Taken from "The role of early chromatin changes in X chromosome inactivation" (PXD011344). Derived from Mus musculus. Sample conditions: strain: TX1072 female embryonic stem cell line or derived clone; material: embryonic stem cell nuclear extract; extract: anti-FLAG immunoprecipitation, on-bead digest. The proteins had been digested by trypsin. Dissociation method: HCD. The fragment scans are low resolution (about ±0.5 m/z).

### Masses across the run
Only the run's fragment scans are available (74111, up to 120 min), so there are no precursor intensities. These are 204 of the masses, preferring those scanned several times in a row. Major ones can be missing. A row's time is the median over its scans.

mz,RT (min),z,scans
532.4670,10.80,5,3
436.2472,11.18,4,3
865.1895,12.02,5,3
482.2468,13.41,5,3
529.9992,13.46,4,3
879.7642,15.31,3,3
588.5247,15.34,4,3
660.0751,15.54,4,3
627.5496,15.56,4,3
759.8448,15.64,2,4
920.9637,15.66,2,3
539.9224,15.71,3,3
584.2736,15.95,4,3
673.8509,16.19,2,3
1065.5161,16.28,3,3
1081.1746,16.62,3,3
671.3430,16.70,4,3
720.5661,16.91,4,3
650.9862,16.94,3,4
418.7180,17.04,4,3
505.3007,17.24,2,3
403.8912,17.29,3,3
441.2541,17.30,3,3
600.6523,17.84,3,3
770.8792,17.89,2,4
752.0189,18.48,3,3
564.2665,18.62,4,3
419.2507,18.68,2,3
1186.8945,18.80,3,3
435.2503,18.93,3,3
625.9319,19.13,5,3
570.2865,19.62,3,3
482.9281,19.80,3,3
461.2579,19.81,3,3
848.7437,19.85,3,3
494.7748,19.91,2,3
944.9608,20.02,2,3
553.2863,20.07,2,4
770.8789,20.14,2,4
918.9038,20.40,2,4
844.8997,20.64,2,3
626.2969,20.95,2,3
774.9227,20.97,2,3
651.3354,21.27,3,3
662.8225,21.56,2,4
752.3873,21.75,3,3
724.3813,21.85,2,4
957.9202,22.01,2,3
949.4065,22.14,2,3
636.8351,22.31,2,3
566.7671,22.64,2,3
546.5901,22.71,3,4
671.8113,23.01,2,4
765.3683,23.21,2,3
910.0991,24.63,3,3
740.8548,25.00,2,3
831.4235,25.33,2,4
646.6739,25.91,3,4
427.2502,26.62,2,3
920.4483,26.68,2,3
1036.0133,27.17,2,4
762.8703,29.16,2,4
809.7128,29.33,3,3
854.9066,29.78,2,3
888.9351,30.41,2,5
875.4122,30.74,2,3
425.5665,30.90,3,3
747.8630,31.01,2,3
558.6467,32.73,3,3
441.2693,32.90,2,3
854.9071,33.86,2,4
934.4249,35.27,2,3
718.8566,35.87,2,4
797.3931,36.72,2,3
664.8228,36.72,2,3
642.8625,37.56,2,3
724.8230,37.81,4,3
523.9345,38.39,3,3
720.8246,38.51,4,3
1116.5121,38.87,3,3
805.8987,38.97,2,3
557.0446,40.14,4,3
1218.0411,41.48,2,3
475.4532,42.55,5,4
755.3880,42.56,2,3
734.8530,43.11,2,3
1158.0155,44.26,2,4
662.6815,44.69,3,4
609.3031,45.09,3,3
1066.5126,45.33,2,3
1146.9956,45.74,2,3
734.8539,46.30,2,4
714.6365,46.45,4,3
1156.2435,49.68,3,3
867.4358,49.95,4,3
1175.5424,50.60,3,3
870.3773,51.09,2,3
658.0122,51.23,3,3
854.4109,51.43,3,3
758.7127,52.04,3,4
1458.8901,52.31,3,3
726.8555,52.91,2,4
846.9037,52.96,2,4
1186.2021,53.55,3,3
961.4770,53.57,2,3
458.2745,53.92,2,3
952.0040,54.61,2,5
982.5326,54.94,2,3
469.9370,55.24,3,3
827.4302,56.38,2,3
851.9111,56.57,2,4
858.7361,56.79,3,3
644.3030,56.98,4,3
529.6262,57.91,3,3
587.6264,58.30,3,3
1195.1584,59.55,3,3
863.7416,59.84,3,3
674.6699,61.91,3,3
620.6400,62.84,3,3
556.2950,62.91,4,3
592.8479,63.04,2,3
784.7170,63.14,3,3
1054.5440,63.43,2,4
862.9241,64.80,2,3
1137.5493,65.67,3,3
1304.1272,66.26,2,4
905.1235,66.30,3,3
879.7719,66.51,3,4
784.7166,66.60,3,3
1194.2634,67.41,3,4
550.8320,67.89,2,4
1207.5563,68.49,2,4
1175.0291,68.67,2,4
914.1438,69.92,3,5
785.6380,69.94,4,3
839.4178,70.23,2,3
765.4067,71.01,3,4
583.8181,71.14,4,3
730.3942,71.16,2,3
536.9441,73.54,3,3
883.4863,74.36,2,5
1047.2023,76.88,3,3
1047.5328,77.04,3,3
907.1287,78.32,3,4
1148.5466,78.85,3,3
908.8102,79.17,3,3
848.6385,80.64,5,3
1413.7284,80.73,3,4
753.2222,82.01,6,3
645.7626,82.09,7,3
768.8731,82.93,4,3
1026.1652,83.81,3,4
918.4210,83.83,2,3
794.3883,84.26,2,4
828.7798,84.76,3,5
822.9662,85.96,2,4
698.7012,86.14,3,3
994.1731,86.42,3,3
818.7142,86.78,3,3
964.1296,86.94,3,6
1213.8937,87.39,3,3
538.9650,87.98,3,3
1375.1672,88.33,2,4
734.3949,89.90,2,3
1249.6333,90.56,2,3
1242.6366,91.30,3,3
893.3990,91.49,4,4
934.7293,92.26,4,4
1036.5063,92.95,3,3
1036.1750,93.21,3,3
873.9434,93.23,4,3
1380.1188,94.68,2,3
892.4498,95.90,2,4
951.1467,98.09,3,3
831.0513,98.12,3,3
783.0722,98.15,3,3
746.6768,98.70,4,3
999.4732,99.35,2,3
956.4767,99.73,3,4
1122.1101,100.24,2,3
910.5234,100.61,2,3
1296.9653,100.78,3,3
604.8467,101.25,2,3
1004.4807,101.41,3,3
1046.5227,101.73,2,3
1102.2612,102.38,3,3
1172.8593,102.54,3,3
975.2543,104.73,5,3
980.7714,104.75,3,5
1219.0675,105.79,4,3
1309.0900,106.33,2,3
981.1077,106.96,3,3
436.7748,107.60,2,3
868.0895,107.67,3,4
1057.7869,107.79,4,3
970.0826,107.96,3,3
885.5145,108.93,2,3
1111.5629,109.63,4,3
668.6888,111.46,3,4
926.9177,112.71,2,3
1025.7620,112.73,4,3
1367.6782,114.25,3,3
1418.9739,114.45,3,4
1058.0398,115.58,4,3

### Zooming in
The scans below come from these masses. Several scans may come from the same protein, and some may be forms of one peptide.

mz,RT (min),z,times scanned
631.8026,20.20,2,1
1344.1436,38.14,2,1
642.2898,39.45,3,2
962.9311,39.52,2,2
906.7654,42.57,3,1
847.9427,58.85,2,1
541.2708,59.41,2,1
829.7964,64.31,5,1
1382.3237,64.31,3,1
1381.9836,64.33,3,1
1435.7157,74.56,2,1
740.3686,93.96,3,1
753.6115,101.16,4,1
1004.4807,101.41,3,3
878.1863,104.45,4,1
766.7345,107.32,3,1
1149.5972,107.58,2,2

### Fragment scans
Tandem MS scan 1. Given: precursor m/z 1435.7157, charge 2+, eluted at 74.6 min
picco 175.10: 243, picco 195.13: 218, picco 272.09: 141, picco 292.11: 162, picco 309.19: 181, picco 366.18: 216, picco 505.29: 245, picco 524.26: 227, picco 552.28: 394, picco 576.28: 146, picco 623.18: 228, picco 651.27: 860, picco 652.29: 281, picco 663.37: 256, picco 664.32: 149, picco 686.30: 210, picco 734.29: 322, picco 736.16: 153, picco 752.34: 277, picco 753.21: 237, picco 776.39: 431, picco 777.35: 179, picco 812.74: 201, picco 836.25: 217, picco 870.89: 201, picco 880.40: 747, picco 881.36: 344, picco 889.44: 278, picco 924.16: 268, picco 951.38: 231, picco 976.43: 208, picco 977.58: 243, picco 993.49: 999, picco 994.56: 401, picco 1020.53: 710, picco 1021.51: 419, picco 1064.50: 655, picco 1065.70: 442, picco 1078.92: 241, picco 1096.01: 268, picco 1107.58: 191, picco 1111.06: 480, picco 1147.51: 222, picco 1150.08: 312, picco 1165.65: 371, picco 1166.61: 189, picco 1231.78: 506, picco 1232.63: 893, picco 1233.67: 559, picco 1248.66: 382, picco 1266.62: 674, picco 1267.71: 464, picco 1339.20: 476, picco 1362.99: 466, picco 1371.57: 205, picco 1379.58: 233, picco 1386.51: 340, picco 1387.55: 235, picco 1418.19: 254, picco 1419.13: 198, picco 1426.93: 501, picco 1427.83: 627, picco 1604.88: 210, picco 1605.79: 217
Fragment matches:
195.13,b2+
292.11,b3-NH3+
309.19,b3+
366.18,b4+
505.29,y4+
524.26,a5+
552.28,b5+
576.28,y5+
651.27,b6+
652.29,b6+ M+1
663.37,y6+
734.29,b7-H2O+
752.34,b7+
776.39,y7+
777.35,y7+ M+1
880.40,b8+
881.36,b8+ M+1
889.44,y8+
976.43,b9-NH3+
993.49,b9+
994.56,b9+ M+1
1020.53,y9+
1021.51,y9+ M+1
1064.50,b10+
1065.70,b10+ M+1
1111.06,y20++
1147.51,b11-H2O+
1165.65,b11+
1166.61,b11+ M+1
1232.63,y11+
1233.67,y11+ M+1
1248.66,b12-H2O+
1266.62,b12+
1267.71,b12+ M+1
1379.58,y12+
1426.93,p-H2O++
1604.88,y14+
1605.79,y14+ M+1
Possible sequences:
1. GHNGWVTQIATTPQFPDMILSASRDK: very strong, 99%
From: Small ribosomal subunit protein RACK1 (Rack1, P68040)

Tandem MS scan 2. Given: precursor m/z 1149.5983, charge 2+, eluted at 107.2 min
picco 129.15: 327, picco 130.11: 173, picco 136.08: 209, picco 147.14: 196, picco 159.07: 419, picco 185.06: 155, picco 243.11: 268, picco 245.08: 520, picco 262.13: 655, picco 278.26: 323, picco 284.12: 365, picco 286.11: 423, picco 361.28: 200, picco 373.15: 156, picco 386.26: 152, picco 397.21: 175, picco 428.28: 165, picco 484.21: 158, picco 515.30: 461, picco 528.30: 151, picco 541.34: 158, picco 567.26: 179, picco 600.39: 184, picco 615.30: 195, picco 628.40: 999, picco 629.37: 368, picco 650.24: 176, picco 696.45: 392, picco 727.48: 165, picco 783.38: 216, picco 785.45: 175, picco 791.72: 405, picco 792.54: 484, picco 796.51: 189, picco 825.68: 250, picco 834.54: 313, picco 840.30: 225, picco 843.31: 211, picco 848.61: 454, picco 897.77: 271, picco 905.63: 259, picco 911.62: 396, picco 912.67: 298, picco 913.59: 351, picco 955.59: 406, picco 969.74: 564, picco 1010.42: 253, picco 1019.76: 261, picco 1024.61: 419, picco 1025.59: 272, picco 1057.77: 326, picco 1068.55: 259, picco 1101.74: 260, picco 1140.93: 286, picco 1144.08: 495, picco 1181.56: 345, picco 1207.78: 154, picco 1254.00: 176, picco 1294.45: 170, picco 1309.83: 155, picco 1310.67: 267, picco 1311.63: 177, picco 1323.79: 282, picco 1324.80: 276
Fragment matches:
159.07,immonium W
262.13,y2+
361.28,y3+
386.26,b4+
515.30,b5+
541.34,b11++
600.39,a6+
628.40,b6+
629.37,b6+ M+1
796.51,b8+
848.61,b17++
911.62,b9+
969.74,b19++
1024.61,b10+
1025.59,b10+ M+1
1140.93,p-H2O++
1323.79,b13+
1324.80,b13+ M+1
Possible sequences:
1. LSGKELPADLGLESGDLIEVWG: very strong, 99%
From: NFATC2-interacting protein (Nfatc2ip, O09130)

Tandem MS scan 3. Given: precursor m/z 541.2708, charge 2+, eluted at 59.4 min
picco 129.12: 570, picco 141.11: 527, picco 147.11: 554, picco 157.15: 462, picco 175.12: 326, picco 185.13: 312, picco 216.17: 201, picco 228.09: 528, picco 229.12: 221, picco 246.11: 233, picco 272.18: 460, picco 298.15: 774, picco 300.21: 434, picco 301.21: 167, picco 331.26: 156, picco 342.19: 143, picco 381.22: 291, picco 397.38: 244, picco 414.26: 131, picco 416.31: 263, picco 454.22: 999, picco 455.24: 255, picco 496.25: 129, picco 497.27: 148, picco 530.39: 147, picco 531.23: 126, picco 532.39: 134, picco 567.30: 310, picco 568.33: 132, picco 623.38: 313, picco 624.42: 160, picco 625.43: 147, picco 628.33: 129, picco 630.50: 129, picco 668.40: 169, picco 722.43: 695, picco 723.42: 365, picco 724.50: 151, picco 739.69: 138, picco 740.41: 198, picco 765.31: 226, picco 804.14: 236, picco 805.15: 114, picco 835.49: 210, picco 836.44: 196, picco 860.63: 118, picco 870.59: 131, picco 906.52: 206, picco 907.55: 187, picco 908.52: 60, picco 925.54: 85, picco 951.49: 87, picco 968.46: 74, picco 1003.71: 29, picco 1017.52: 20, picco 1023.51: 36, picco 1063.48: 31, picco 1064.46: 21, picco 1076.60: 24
Fragment matches:
129.12,y1-H2O+
147.11,y1+
228.09,y4++
272.18,a2+
298.15,y2+
300.21,b2+
414.26,b3+
454.22,y4+
455.24,y4+ M+1
497.27,b4-H2O+
532.39,p-H2O++
567.30,y5+
568.33,y5+ M+1
628.33,b5+
668.40,y6+
951.49,y8-NH3+
968.46,y8+
Possible sequences:
1. LWNTLGVC(triox)K: strong, 90%
From: Small ribosomal subunit protein RACK1 (Rack1, P68040)

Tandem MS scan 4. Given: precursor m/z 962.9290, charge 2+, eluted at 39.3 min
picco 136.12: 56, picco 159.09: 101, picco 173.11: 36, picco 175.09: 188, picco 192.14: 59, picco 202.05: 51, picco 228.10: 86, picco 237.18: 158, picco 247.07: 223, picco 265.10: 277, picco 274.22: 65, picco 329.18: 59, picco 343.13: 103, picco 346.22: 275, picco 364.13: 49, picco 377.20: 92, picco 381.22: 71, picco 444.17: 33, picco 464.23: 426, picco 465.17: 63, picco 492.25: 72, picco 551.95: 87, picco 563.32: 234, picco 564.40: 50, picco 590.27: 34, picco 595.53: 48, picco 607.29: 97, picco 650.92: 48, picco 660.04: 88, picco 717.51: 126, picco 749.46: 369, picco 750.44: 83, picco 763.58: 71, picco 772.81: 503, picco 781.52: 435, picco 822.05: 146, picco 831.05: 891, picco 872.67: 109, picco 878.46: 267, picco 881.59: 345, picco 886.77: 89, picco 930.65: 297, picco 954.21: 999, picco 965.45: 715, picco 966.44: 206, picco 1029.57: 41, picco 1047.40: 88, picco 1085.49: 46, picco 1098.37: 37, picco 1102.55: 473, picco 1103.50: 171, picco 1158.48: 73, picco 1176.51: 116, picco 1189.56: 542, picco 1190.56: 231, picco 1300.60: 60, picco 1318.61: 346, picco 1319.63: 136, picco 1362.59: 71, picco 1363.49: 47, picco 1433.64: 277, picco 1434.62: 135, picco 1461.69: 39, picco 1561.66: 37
Fragment matches:
159.09,immonium W
175.09,y1+
237.18,a2+
247.07,b2-H2O+
265.10,b2+
274.22,y2+
346.22,b3-H2O+
364.13,b3+
377.20,y3+
464.23,y4+
465.17,y4+ M+1
492.25,b4+
551.95,y9++
563.32,y5+
564.40,y5+ M+1
590.27,b5-NH3+
595.53,y10++
607.29,b5+
650.92,y11-H2O++
660.04,y11++
717.51,y12++
749.46,y6+
750.44,y6+ M+1
781.52,y13++
822.05,y14-H2O++
831.05,y14++
878.46,y7+
881.59,y15++
954.21,p-H2O++
965.45,y8+
966.44,y8+ M+1
1029.57,b9-H2O+
1047.40,b9+
1085.49,y9-NH3+
1102.55,y9+
1103.50,y9+ M+1
1158.48,b10-H2O+
1176.51,b10+
1189.56,y10+
1190.56,y10+ M+1
1300.60,y11-H2O+
1318.61,y11+
1319.63,y11+ M+1
1362.59,b11+
1363.49,b11+ M+1
1433.64,y12+
1434.62,y12+ M+1
1461.69,b12+
1561.66,y13+
Possible sequences:
1. YTVQDESHSEWVSCVR: very strong, 99%
From: Small ribosomal subunit protein RACK1 (Rack1, P68040)

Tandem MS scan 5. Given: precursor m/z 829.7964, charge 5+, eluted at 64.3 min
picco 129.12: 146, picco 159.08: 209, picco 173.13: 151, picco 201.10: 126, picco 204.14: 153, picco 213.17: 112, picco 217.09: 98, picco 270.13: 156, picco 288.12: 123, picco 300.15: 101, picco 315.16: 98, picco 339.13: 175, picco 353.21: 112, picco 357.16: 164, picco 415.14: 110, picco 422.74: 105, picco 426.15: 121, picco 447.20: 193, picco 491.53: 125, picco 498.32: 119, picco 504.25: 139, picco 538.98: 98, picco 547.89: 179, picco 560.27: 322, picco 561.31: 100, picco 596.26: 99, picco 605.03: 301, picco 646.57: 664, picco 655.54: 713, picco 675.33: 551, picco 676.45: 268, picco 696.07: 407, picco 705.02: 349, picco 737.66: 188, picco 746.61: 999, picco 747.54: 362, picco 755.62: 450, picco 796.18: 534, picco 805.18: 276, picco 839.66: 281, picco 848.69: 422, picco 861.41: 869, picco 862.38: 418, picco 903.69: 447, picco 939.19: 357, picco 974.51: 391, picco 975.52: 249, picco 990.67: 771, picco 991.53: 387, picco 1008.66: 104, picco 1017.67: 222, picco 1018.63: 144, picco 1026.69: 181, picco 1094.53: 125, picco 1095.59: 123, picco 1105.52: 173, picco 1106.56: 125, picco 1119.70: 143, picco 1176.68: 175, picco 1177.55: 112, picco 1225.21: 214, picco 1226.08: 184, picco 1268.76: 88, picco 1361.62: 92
Fragment matches:
129.12,y1-H2O+
159.08,immonium W
204.14,y2+
315.16,y3-H2O+
353.21,b3+
447.20,y4+
491.53,b9++
547.89,b10++
560.27,y5+
561.31,y5+ M+1
605.03,b11++
655.54,b12++
675.33,y6+
676.45,y6+ M+1
705.02,b13++
746.61,y22+++
755.62,b14++
805.18,b15++
848.69,b16++
861.41,y7+
862.38,y7+ M+1
903.69,y17++
939.19,y18++
974.51,y8+
975.52,y8+ M+1
1017.67,b20-H2O++ or y30+++
1026.69,b20++
1094.53,b10+
1105.52,y9+
1106.56,y9+ M+1
1176.68,y10+ or y23++
1225.21,y24++
1268.76,y25++
1361.62,y12+
Possible sequences:
1. TNHIGHTGYLNTVTVSPDGSLCASGGKDGQAMLWDLNEGK as its M+1 isotope: strong, 90%
From: Small ribosomal subunit protein RACK1 (Rack1, P68040)

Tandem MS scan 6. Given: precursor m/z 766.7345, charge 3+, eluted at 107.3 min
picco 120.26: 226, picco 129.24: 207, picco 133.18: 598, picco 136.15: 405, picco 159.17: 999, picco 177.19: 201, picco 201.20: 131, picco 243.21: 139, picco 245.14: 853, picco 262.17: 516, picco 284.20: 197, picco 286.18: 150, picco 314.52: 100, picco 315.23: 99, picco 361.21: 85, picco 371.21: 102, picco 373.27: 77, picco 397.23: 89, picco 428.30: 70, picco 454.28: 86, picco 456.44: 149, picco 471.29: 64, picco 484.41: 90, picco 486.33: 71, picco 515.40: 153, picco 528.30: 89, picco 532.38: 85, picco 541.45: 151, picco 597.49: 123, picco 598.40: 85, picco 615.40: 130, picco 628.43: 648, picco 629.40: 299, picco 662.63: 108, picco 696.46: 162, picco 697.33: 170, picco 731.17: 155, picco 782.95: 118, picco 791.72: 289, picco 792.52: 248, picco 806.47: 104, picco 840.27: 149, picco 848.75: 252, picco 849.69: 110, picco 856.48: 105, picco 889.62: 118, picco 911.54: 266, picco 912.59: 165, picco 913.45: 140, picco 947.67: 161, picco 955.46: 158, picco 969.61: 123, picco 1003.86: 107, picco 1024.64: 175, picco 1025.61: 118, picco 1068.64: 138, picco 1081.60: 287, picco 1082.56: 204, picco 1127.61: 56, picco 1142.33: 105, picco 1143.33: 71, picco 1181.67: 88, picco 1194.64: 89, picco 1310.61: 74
Same neutral mass as scan 2, at another charge and at about the same time. Shared peaks include that scan's b6+, b9+, b10+, b11++, b17++, b19++, y2+ and y3+.
Fragment matches:
159.17,immonium W
201.20,b2+
245.14,y2-NH3+
262.17,y2+
361.21,y3+
456.44,b9++
515.40,b5+
532.38,b11-H2O++
541.45,b11++
628.43,b6+
629.40,b6+ M+1
662.63,b13++
782.95,b16-H2O++
848.75,b17++
911.54,b9+
912.59,b9+ M+1
969.61,b19++
1024.64,b10+
1025.61,b10+ M+1
1081.60,b11+
1082.56,b11+ M+1
1194.64,b12+
Possible sequences:
1. LSGKELPADLGLESGDLIEVWG: very strong, 99%
From: NFATC2-interacting protein (Nfatc2ip, O09130)

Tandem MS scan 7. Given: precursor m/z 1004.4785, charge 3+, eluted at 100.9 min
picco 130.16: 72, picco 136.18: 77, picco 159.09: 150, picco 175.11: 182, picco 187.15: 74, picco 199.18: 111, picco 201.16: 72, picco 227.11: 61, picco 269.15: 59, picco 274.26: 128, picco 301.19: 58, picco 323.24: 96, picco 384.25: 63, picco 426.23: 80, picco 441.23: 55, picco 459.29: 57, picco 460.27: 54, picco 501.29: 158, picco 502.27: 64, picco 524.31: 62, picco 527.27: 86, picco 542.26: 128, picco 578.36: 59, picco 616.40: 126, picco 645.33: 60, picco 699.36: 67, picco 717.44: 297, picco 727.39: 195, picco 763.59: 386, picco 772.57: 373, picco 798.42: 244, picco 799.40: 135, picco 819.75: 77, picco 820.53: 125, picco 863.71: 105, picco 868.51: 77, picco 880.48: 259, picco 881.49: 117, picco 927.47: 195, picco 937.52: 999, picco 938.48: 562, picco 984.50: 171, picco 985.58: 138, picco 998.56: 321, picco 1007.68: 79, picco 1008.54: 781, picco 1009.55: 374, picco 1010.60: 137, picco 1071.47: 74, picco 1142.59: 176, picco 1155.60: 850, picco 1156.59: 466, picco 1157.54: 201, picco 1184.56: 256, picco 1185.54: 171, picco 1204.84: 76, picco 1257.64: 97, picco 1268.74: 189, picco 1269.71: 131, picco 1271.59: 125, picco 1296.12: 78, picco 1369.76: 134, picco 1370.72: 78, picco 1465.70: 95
Fragment matches:
136.18,immonium Y
159.09,immonium W
175.11,y1+
201.16,b2+
274.26,y2+
501.29,y4+
502.27,y4+ M+1
578.36,y10++
616.40,y5+
717.44,y6+
727.39,b7+
863.71,b17-H2O++
880.48,y7+
881.49,y7+ M+1
927.47,b9+
937.52,y8+
938.48,y8+ M+1
1007.68,y18++
1008.54,y9+
1009.55,y9+ M+1
1155.60,y10+
1156.59,y10+ M+1
1184.56,b11+
1185.54,b11+ M+1
1268.74,y11+
1269.71,y11+ M+1
1271.59,b12+
1369.76,y12+
1370.72,y12+ M+1
Possible sequences:
1. AEPPQCTSLAWSADGQTLFAGYTDNLVR: very strong, 99%
From: Small ribosomal subunit protein RACK1 (Rack1, P68040)

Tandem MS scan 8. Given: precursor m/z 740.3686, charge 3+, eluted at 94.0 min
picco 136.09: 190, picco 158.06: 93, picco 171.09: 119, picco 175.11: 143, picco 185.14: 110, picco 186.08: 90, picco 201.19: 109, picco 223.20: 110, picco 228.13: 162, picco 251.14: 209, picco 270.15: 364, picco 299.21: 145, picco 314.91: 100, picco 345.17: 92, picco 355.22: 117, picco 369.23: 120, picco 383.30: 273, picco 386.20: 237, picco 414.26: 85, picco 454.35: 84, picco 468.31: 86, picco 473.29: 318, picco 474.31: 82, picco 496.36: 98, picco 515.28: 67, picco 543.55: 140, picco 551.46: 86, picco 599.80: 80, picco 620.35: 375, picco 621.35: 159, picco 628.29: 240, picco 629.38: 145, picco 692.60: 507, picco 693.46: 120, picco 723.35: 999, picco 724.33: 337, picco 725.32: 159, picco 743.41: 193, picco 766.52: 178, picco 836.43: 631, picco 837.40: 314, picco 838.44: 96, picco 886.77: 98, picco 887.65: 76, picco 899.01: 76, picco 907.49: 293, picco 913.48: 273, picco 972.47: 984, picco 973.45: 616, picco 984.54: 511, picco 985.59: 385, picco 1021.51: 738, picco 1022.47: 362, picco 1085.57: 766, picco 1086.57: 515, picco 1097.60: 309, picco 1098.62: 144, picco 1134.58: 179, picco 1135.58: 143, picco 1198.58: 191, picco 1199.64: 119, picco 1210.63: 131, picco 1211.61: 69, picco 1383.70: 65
Fragment matches:
136.09,immonium Y
158.06,y1-NH3+
175.11,y1+
223.20,a2+
251.14,b2+
314.91,b5++
369.23,y3-NH3+
386.20,y3+
414.26,b3+
454.35,y8++
473.29,y4+
474.31,y4+ M+1
515.28,b4+
543.55,b10++
599.80,b11++
620.35,y5+
621.35,y5+ M+1
628.29,b5+
692.60,b13++
723.35,y6+
724.33,y6+ M+1
743.41,b6+
836.43,y7+
837.40,y7+ M+1
907.49,y8+
972.47,b9+
973.45,b9+ M+1
1021.51,y9+
1022.47,y9+ M+1
1085.57,b10+
1086.57,b10+ M+1
1134.58,y10+
1135.58,y10+ M+1
1198.58,b11+
1199.64,b11+ M+1
1383.70,b13+
Possible sequences:
1. HLYTLDGGDIINALCFSPNR: very strong, 99%
From: Small ribosomal subunit protein RACK1 (Rack1, P68040)

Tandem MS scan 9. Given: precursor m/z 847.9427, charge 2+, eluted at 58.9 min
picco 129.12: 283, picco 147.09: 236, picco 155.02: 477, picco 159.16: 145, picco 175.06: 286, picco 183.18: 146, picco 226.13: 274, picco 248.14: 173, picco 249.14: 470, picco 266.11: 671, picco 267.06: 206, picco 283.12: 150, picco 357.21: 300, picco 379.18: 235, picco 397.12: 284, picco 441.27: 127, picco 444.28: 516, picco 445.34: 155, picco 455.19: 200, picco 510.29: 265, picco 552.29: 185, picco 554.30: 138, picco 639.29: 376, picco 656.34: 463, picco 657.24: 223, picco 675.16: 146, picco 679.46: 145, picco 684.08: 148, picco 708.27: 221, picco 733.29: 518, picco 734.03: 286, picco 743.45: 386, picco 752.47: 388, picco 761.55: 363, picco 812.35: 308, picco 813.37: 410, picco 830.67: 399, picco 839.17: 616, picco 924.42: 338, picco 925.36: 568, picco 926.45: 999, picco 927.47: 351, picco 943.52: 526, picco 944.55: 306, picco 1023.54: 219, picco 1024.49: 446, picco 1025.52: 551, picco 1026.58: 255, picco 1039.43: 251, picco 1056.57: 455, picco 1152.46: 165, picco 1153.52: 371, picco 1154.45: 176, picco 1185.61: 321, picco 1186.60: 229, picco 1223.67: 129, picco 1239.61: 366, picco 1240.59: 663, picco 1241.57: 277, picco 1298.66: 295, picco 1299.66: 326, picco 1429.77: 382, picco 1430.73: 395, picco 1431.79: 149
Fragment matches:
129.12,y1-H2O+
147.09,y1+
248.14,b2-H2O+
249.14,b2-NH3+
266.11,b2+
357.21,y3+
379.18,b3-H2O+
397.12,b3+
444.28,y4+
445.34,y4+ M+1
510.29,b4+
639.29,b5+
656.34,y6+
657.24,y6+ M+1
743.45,y7+
752.47,b6+
839.17,p-H2O++
943.52,y9+
944.55,y9+ M+1
1039.43,b9+
1056.57,y10+
1185.61,y11+
1186.60,y11+ M+1
1298.66,y12+
1429.77,y13+
1430.73,y13+ M+1
Possible sequences:
1. HQMLEISLSPDSPLK: very strong, 99%
From: NFATC2-interacting protein (Nfatc2ip, O09130)

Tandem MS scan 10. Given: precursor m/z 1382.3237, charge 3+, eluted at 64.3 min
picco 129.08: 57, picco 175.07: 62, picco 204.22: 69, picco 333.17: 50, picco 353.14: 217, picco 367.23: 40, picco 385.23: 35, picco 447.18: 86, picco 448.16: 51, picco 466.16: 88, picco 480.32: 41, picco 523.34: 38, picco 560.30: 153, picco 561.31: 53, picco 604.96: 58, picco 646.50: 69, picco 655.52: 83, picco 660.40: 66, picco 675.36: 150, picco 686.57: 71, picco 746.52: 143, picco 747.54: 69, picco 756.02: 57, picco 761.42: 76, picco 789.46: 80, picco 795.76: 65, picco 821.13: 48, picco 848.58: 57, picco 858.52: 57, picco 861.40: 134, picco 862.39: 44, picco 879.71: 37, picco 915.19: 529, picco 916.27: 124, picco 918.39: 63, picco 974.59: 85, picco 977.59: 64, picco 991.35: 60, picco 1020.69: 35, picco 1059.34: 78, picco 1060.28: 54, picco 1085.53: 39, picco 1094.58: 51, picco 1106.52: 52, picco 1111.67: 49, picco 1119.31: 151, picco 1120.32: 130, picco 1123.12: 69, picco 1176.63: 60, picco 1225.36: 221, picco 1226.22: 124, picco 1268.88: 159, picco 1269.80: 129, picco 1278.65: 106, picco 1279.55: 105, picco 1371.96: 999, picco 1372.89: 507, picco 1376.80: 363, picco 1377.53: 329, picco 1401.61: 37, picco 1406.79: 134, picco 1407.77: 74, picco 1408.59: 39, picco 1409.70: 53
Fragment matches:
129.08,y1-H2O+
204.22,y2+
333.17,y3+
353.14,b3+
447.18,y4+
466.16,b4+
523.34,b5+
560.30,y5+
561.31,y5+ M+1
604.96,b11++
655.52,b12++
660.40,b6+
675.36,y6+
746.52,y22+++ or b14-H2O++
761.42,b7+
848.58,b16++
861.40,y7+
862.39,y7+ M+1
974.59,y8+
1094.58,b10+
1119.31,y22++
1225.36,y24++
1268.88,y25++
Possible sequences:
1. TNHIGHTGYLNTVTVSPDGSLCASGGKDGQAMLWDLNEGK as its M+1 isotope: moderate, 80%
2. TNHIGHTGYLNTVTVSPDGSLCASGGKDGQ(deam)AMLWDLNEGK: very weak, 5%
3. something unlisted: very weak, 15%
From: Small ribosomal subunit protein RACK1 (Rack1, P68040)

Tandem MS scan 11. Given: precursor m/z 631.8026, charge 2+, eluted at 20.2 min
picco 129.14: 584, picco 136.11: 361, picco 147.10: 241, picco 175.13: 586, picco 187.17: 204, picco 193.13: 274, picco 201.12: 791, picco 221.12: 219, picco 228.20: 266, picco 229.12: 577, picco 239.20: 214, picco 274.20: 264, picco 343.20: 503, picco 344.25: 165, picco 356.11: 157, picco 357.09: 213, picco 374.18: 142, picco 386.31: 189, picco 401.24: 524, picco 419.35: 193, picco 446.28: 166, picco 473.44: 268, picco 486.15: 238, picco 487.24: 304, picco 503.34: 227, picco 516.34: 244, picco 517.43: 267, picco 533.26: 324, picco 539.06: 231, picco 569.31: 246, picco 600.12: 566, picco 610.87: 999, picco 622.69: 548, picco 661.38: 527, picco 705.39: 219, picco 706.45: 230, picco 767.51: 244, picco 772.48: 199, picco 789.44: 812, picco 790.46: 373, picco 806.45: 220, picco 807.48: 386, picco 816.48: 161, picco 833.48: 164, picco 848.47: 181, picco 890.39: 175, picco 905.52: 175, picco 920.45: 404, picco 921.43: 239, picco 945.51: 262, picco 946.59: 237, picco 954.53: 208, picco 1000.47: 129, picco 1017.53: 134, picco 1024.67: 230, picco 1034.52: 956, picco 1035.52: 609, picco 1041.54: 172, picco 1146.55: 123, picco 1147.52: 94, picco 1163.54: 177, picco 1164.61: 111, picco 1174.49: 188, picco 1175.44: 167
Fragment matches:
175.13,y1+
201.12,a2+
229.12,b2+
343.20,b3+
401.24,y3-H2O+
419.35,y3+
446.28,a4+
516.34,y4-NH3+
533.26,y4+
622.69,p-H2O++
661.38,y5+
789.44,y6+
790.46,y6+ M+1
920.45,y7+
921.43,y7+ M+1
1034.52,y8+
1035.52,y8+ M+1
1146.55,y9-NH3+
1147.52,y9-NH3+ M+1
1163.54,y9+
1164.61,y9+ M+1
Possible sequences:
1. VENMQQNMIR: very strong, 99%
From: Box C/D snoRNA protein 1 (Znhit6, Q3UFB2)

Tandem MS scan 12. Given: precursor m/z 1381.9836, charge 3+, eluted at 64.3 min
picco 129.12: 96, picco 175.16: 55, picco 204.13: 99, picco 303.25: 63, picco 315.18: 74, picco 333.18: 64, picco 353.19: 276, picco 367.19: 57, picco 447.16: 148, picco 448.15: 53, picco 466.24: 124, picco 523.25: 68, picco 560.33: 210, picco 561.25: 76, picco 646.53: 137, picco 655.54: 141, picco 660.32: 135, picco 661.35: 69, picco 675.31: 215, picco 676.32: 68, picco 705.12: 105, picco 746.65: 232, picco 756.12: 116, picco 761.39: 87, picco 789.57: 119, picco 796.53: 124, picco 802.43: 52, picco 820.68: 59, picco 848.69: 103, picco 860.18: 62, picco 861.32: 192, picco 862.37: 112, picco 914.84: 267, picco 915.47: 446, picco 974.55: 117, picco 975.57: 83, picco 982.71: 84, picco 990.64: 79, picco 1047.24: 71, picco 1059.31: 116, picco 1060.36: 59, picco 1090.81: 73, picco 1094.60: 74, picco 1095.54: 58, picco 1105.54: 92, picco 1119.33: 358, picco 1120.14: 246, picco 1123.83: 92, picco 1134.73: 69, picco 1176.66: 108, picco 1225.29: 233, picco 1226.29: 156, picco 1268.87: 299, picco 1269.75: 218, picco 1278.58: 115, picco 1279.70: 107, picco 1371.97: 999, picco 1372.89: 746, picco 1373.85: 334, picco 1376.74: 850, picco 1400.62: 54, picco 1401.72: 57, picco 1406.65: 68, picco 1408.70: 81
Fragment matches:
129.12,y1-H2O+
204.13,y2+
315.18,y3-H2O+
333.18,y3+
353.19,b3+
447.16,y4+
466.24,b4+
523.25,b5+
560.33,y5+
561.25,y5+ M+1
655.54,b12++
660.32,b6+
661.35,b6+ M+1
675.31,y6+
676.32,y6+ M+1
705.12,b13++
746.65,y22+++ or b14-H2O++
761.39,b7+
848.69,b16++
860.18,y16++
861.32,y7+
862.37,y7+ M+1
974.55,y8+
975.57,y8+ M+1
990.64,y19++
1047.24,y20++
1090.81,y21++
1094.60,b10+
1095.54,b10+ M+1
1105.54,y9+
1119.33,y22++
1134.73,b22++
1176.66,y10+ or y23++
1225.29,y24++
1268.87,y25++
1408.70,b13+
Possible sequences:
1. TNHIGHTGYLNTVTVSPDGSLCASGGKDGQAMLWDLNEGK: very strong, 99%
From: Small ribosomal subunit protein RACK1 (Rack1, P68040)

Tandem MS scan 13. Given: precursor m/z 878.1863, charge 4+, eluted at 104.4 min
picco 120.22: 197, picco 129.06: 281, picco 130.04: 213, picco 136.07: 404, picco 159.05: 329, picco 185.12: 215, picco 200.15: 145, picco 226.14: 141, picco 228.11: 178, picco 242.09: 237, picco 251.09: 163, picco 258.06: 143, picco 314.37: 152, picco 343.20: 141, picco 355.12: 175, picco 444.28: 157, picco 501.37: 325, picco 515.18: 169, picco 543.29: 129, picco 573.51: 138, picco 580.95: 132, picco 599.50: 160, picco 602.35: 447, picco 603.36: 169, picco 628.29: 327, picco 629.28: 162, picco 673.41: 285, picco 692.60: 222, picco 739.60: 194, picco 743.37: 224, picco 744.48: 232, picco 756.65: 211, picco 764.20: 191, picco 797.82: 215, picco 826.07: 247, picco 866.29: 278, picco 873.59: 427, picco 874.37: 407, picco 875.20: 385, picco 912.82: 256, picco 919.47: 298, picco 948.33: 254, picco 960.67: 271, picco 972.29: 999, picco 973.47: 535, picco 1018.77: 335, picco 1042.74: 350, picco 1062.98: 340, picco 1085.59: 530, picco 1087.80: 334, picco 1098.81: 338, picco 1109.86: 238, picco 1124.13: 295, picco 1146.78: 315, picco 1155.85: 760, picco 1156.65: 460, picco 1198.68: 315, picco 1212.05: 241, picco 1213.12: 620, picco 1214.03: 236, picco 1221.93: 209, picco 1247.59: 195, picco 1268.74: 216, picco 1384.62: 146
Against scan 8, the neutral mass is about 1290.63 Da heavier. The peaks in common include that scan's b2+, b4+, b5+, b6+, b10+, b10++, b11+ and b13++.
Fragment matches:
120.22,immonium F
129.06,y1-H2O+
136.07,immonium Y
159.05,immonium W
251.09,b2+
444.28,y4+
501.37,y5+
515.18,b4+
543.29,b10++
602.35,y6+
603.36,y6+ M+1
628.29,b5+
629.28,b5+ M+1
673.41,y7+
692.60,b13++
743.37,b6+
744.48,y8+
960.67,y10+
1085.59,b10+
1146.78,y11+
1198.68,b11+
1213.12,y22++
1384.62,y26++
Possible sequences:
1. HLYTLDGGDIINALCFSPNRYWLCAATGPSIK: very strong, 99%
From: Small ribosomal subunit protein RACK1 (Rack1, P68040)

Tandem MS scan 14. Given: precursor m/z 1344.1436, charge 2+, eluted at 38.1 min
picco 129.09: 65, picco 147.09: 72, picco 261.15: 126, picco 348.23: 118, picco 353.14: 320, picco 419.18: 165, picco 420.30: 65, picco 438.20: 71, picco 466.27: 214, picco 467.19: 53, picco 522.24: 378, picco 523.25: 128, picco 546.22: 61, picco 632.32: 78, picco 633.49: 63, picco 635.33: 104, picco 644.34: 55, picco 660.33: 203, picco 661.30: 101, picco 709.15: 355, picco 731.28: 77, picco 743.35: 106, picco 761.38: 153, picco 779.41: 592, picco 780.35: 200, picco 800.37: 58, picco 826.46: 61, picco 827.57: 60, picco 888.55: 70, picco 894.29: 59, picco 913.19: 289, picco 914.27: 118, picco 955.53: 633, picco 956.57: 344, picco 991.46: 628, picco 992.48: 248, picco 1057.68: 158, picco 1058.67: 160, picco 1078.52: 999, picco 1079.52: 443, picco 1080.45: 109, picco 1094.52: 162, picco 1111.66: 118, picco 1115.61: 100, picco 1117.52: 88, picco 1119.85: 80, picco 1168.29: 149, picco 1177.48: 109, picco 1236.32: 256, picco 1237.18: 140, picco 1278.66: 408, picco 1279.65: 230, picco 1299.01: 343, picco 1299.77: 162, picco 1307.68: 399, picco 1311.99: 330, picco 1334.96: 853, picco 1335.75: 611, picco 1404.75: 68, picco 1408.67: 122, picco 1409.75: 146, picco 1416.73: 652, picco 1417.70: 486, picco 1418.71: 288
Against scan 12, the neutral mass is about 1456.66 Da lighter. Recurring here: scan 12's b3+, b4+, b5+, b6+, b7+ and b10+.
Fragment matches:
129.09,y1-H2O+
147.09,y1+
261.15,y3+
348.23,y4+
353.14,b3+
419.18,y5+
420.30,y5+ M+1
438.20,a4+
466.27,b4+
467.19,b4+ M+1
522.24,y6+
523.25,b5+
632.32,a6+
635.33,y7+
660.33,b6+
661.30,b6+ M+1
743.35,b7-H2O+
761.38,b7+
779.41,y9+
780.35,y9+ M+1
800.37,b8-H2O+
888.55,b17-H2O++
894.29,y10+
991.46,y11+
992.48,y11+ M+1
1078.52,y12+
1079.52,y12+ M+1
1094.52,b10+
1111.66,y23++
1168.29,y24++
1177.48,y13+
1278.66,y14+
1279.65,y14+ M+1
1334.96,p-H2O++
1409.75,b13+
Possible sequences:
1. TNHIGHTGYLN(deam)TVTVSPDGSLCASGGK: moderate, 80%
2. TNHIGHTGYLNTVTVSPDGSLCASGGK as its M+1 isotope: very weak, 10%
From: Small ribosomal subunit protein RACK1 (Rack1, P68040)

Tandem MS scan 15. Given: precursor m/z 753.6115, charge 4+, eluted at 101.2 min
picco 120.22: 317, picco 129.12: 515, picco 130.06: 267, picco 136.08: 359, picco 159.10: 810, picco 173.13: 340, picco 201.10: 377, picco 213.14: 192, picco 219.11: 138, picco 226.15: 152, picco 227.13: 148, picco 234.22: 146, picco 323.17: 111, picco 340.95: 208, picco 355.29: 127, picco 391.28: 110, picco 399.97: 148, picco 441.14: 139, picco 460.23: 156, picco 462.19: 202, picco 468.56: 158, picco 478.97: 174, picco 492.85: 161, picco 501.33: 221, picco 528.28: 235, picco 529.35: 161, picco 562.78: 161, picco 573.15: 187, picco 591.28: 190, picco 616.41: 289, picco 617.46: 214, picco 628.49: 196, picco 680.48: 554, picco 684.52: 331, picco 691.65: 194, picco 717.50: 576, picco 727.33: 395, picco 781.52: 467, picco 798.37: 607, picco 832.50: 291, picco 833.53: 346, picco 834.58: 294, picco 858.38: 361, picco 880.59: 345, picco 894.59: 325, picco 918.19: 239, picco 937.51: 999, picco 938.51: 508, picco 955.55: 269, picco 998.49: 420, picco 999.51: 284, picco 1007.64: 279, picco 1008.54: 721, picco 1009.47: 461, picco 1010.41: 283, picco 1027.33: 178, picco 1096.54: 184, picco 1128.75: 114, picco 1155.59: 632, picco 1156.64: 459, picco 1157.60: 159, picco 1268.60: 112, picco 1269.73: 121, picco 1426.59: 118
Same neutral mass as scan 7, at another charge and at about the same time. Shared peaks include that scan's y5+, y6+, y7+, y8+, y9+, y10+, y11+ and y18++.
Fragment matches:
120.22,immonium F
136.08,immonium Y
159.10,immonium W
173.13,a2+
201.10,b2+
501.33,y4+
616.41,y5+
717.50,y6+
727.33,b7+
880.59,y7+
937.51,y8+
938.51,y8+ M+1
998.49,b10+
999.51,b10+ M+1
1007.64,y18++
1008.54,y9+
1009.47,y9+ M+1
1155.59,y10+
1156.64,y10+ M+1
1268.60,y11+
Possible sequences:
1. AEPPQCTSLAWSADGQTLFAGYTDNLVR: strong, 90%
From: Small ribosomal subunit protein RACK1 (Rack1, P68040)

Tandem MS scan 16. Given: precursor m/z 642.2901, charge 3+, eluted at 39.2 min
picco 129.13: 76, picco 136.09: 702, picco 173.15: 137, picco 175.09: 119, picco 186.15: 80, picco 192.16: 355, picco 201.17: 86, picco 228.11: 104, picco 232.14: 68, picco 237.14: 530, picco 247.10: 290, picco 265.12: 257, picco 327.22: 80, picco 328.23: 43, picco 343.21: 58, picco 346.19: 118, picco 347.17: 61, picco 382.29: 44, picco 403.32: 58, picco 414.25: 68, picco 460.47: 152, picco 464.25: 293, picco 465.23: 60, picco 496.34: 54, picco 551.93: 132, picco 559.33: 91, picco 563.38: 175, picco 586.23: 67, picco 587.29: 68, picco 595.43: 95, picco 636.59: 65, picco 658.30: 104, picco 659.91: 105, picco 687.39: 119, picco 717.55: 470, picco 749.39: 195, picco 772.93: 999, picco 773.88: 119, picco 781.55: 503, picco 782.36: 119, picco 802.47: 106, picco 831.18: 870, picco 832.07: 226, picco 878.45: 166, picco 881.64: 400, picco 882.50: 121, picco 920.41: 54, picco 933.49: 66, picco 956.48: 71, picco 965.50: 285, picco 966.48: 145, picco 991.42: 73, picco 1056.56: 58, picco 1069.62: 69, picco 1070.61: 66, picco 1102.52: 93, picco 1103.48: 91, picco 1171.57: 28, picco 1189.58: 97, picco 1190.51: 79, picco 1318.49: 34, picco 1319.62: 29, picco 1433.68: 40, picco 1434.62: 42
The same neutral mass as scan 4, in a different charge state and at about the same time. Recurring here: scan 4's y10++, y11+, y11++, y12+, y12++, y13++, y14++ and y15++.
Fragment matches:
136.09,immonium Y
175.09,y1+
237.14,a2+
247.10,b2-H2O+
265.12,b2+
346.19,b3-H2O+
464.25,y4+
465.23,y4+ M+1
551.93,y9++
563.38,y5+
595.43,y10++
636.59,p-H2O+++
659.91,y11++
717.55,y12++
749.39,y6+
781.55,y13++
831.18,y14++
878.45,y7+
881.64,y15++
965.50,y8+
966.48,y8+ M+1
1102.52,y9+
1171.57,y10-H2O+
1189.58,y10+
1190.51,y10+ M+1
1318.49,y11+
1319.62,y11+ M+1
1433.68,y12+
1434.62,y12+ M+1
Possible sequences:
1. YTVQDESHSEWVSCVR: very strong, 99%
From: Small ribosomal subunit protein RACK1 (Rack1, P68040)

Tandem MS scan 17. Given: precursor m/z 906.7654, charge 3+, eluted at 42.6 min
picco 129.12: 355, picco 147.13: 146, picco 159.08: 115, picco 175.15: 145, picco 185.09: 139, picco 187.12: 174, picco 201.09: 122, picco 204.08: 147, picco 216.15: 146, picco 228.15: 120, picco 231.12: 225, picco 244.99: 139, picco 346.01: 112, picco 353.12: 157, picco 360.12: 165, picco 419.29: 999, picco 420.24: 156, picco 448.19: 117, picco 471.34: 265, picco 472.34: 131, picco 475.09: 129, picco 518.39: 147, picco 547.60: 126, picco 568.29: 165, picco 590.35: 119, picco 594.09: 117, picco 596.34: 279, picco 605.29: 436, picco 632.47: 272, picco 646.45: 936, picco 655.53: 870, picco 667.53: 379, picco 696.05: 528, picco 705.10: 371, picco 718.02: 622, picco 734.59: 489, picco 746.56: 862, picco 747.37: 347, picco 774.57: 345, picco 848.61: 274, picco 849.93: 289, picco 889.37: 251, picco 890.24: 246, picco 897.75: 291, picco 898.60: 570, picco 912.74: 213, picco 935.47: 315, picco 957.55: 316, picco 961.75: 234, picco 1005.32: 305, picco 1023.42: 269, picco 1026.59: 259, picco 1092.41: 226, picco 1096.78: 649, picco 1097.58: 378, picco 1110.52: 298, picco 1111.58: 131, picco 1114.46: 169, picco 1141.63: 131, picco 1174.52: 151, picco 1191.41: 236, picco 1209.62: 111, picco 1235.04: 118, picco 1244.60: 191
Relative to scan 12, this peptide measures about 1425.65 Da lighter. Shared peaks include that scan's b3+, b13++, b16++ and y2+.
Fragment matches:
129.12,y1-H2O+
147.13,y1+
187.12,y2-NH3+
204.08,y2+
216.15,b2+
353.12,b3+
419.29,y5+
420.24,y5+ M+1
448.19,b4-H2O+
605.29,y13++
667.53,y7+
696.05,b13-H2O++
705.10,b13++
746.56,b14-H2O++
848.61,b16++
1023.42,y11+
1026.59,b20++
1092.41,y12-H2O+
1110.52,y12+
1111.58,y12+ M+1
1141.63,b22-H2O++
1209.62,y13+
Possible sequences:
1. TNHIGHTGYLNTVTVSPDGSLC(diox)ASGGK: strong, 85%
2. something unlisted: very weak, 15%
From: Small ribosomal subunit protein RACK1 (Rack1, P68040)

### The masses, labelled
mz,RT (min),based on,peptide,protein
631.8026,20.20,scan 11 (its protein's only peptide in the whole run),VENMQQNMIR,Znhit6 (rests on one peptide)
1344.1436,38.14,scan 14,TNHIGHTGYLN(deam)TVTVSPDGSLCASGGK (uncertain),Rack1
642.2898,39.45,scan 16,YTVQDESHSEWVSCVR,Rack1
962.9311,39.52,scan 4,YTVQDESHSEWVSCVR,Rack1
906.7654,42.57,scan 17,TNHIGHTGYLNTVTVSPDGSLC(diox)ASGGK,Rack1
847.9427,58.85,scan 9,HQMLEISLSPDSPLK,Nfatc2ip
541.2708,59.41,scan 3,LWNTLGVC(triox)K,Rack1
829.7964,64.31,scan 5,TNHIGHTGYLNTVTVSPDGSLCASGGKDGQAMLWDLNEGK as its M+1 isotope,Rack1
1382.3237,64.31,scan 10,TNHIGHTGYLNTVTVSPDGSLCASGGKDGQAMLWDLNEGK as its M+1 isotope (modification uncertain),Rack1
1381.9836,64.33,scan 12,TNHIGHTGYLNTVTVSPDGSLCASGGKDGQAMLWDLNEGK,Rack1
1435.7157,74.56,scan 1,GHNGWVTQIATTPQFPDMILSASRDK,Rack1
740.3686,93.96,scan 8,HLYTLDGGDIINALCFSPNR,Rack1
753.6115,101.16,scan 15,AEPPQCTSLAWSADGQTLFAGYTDNLVR,Rack1
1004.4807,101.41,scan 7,AEPPQCTSLAWSADGQTLFAGYTDNLVR,Rack1
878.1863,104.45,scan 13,HLYTLDGGDIINALCFSPNRYWLCAATGPSIK,Rack1
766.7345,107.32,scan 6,LSGKELPADLGLESGDLIEVWG,Nfatc2ip
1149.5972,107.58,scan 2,LSGKELPADLGLESGDLIEVWG,Nfatc2ip

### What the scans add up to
- Scans 1, 3, 4, 5, 7, 8, 10, 12, 13, 14, 15, 16 and 17: 8 peptides of Small ribosomal subunit protein RACK1 (Rack1, P68040). These scans cover residues 13-38, 131-155, 186-257 and 281-308 of its 317 residues.
- Scans 2, 6 and 9: 2 peptides of NFATC2-interacting protein (Nfatc2ip, O09130). These scans cover residues 351-365 and 391-412 of its 412 residues.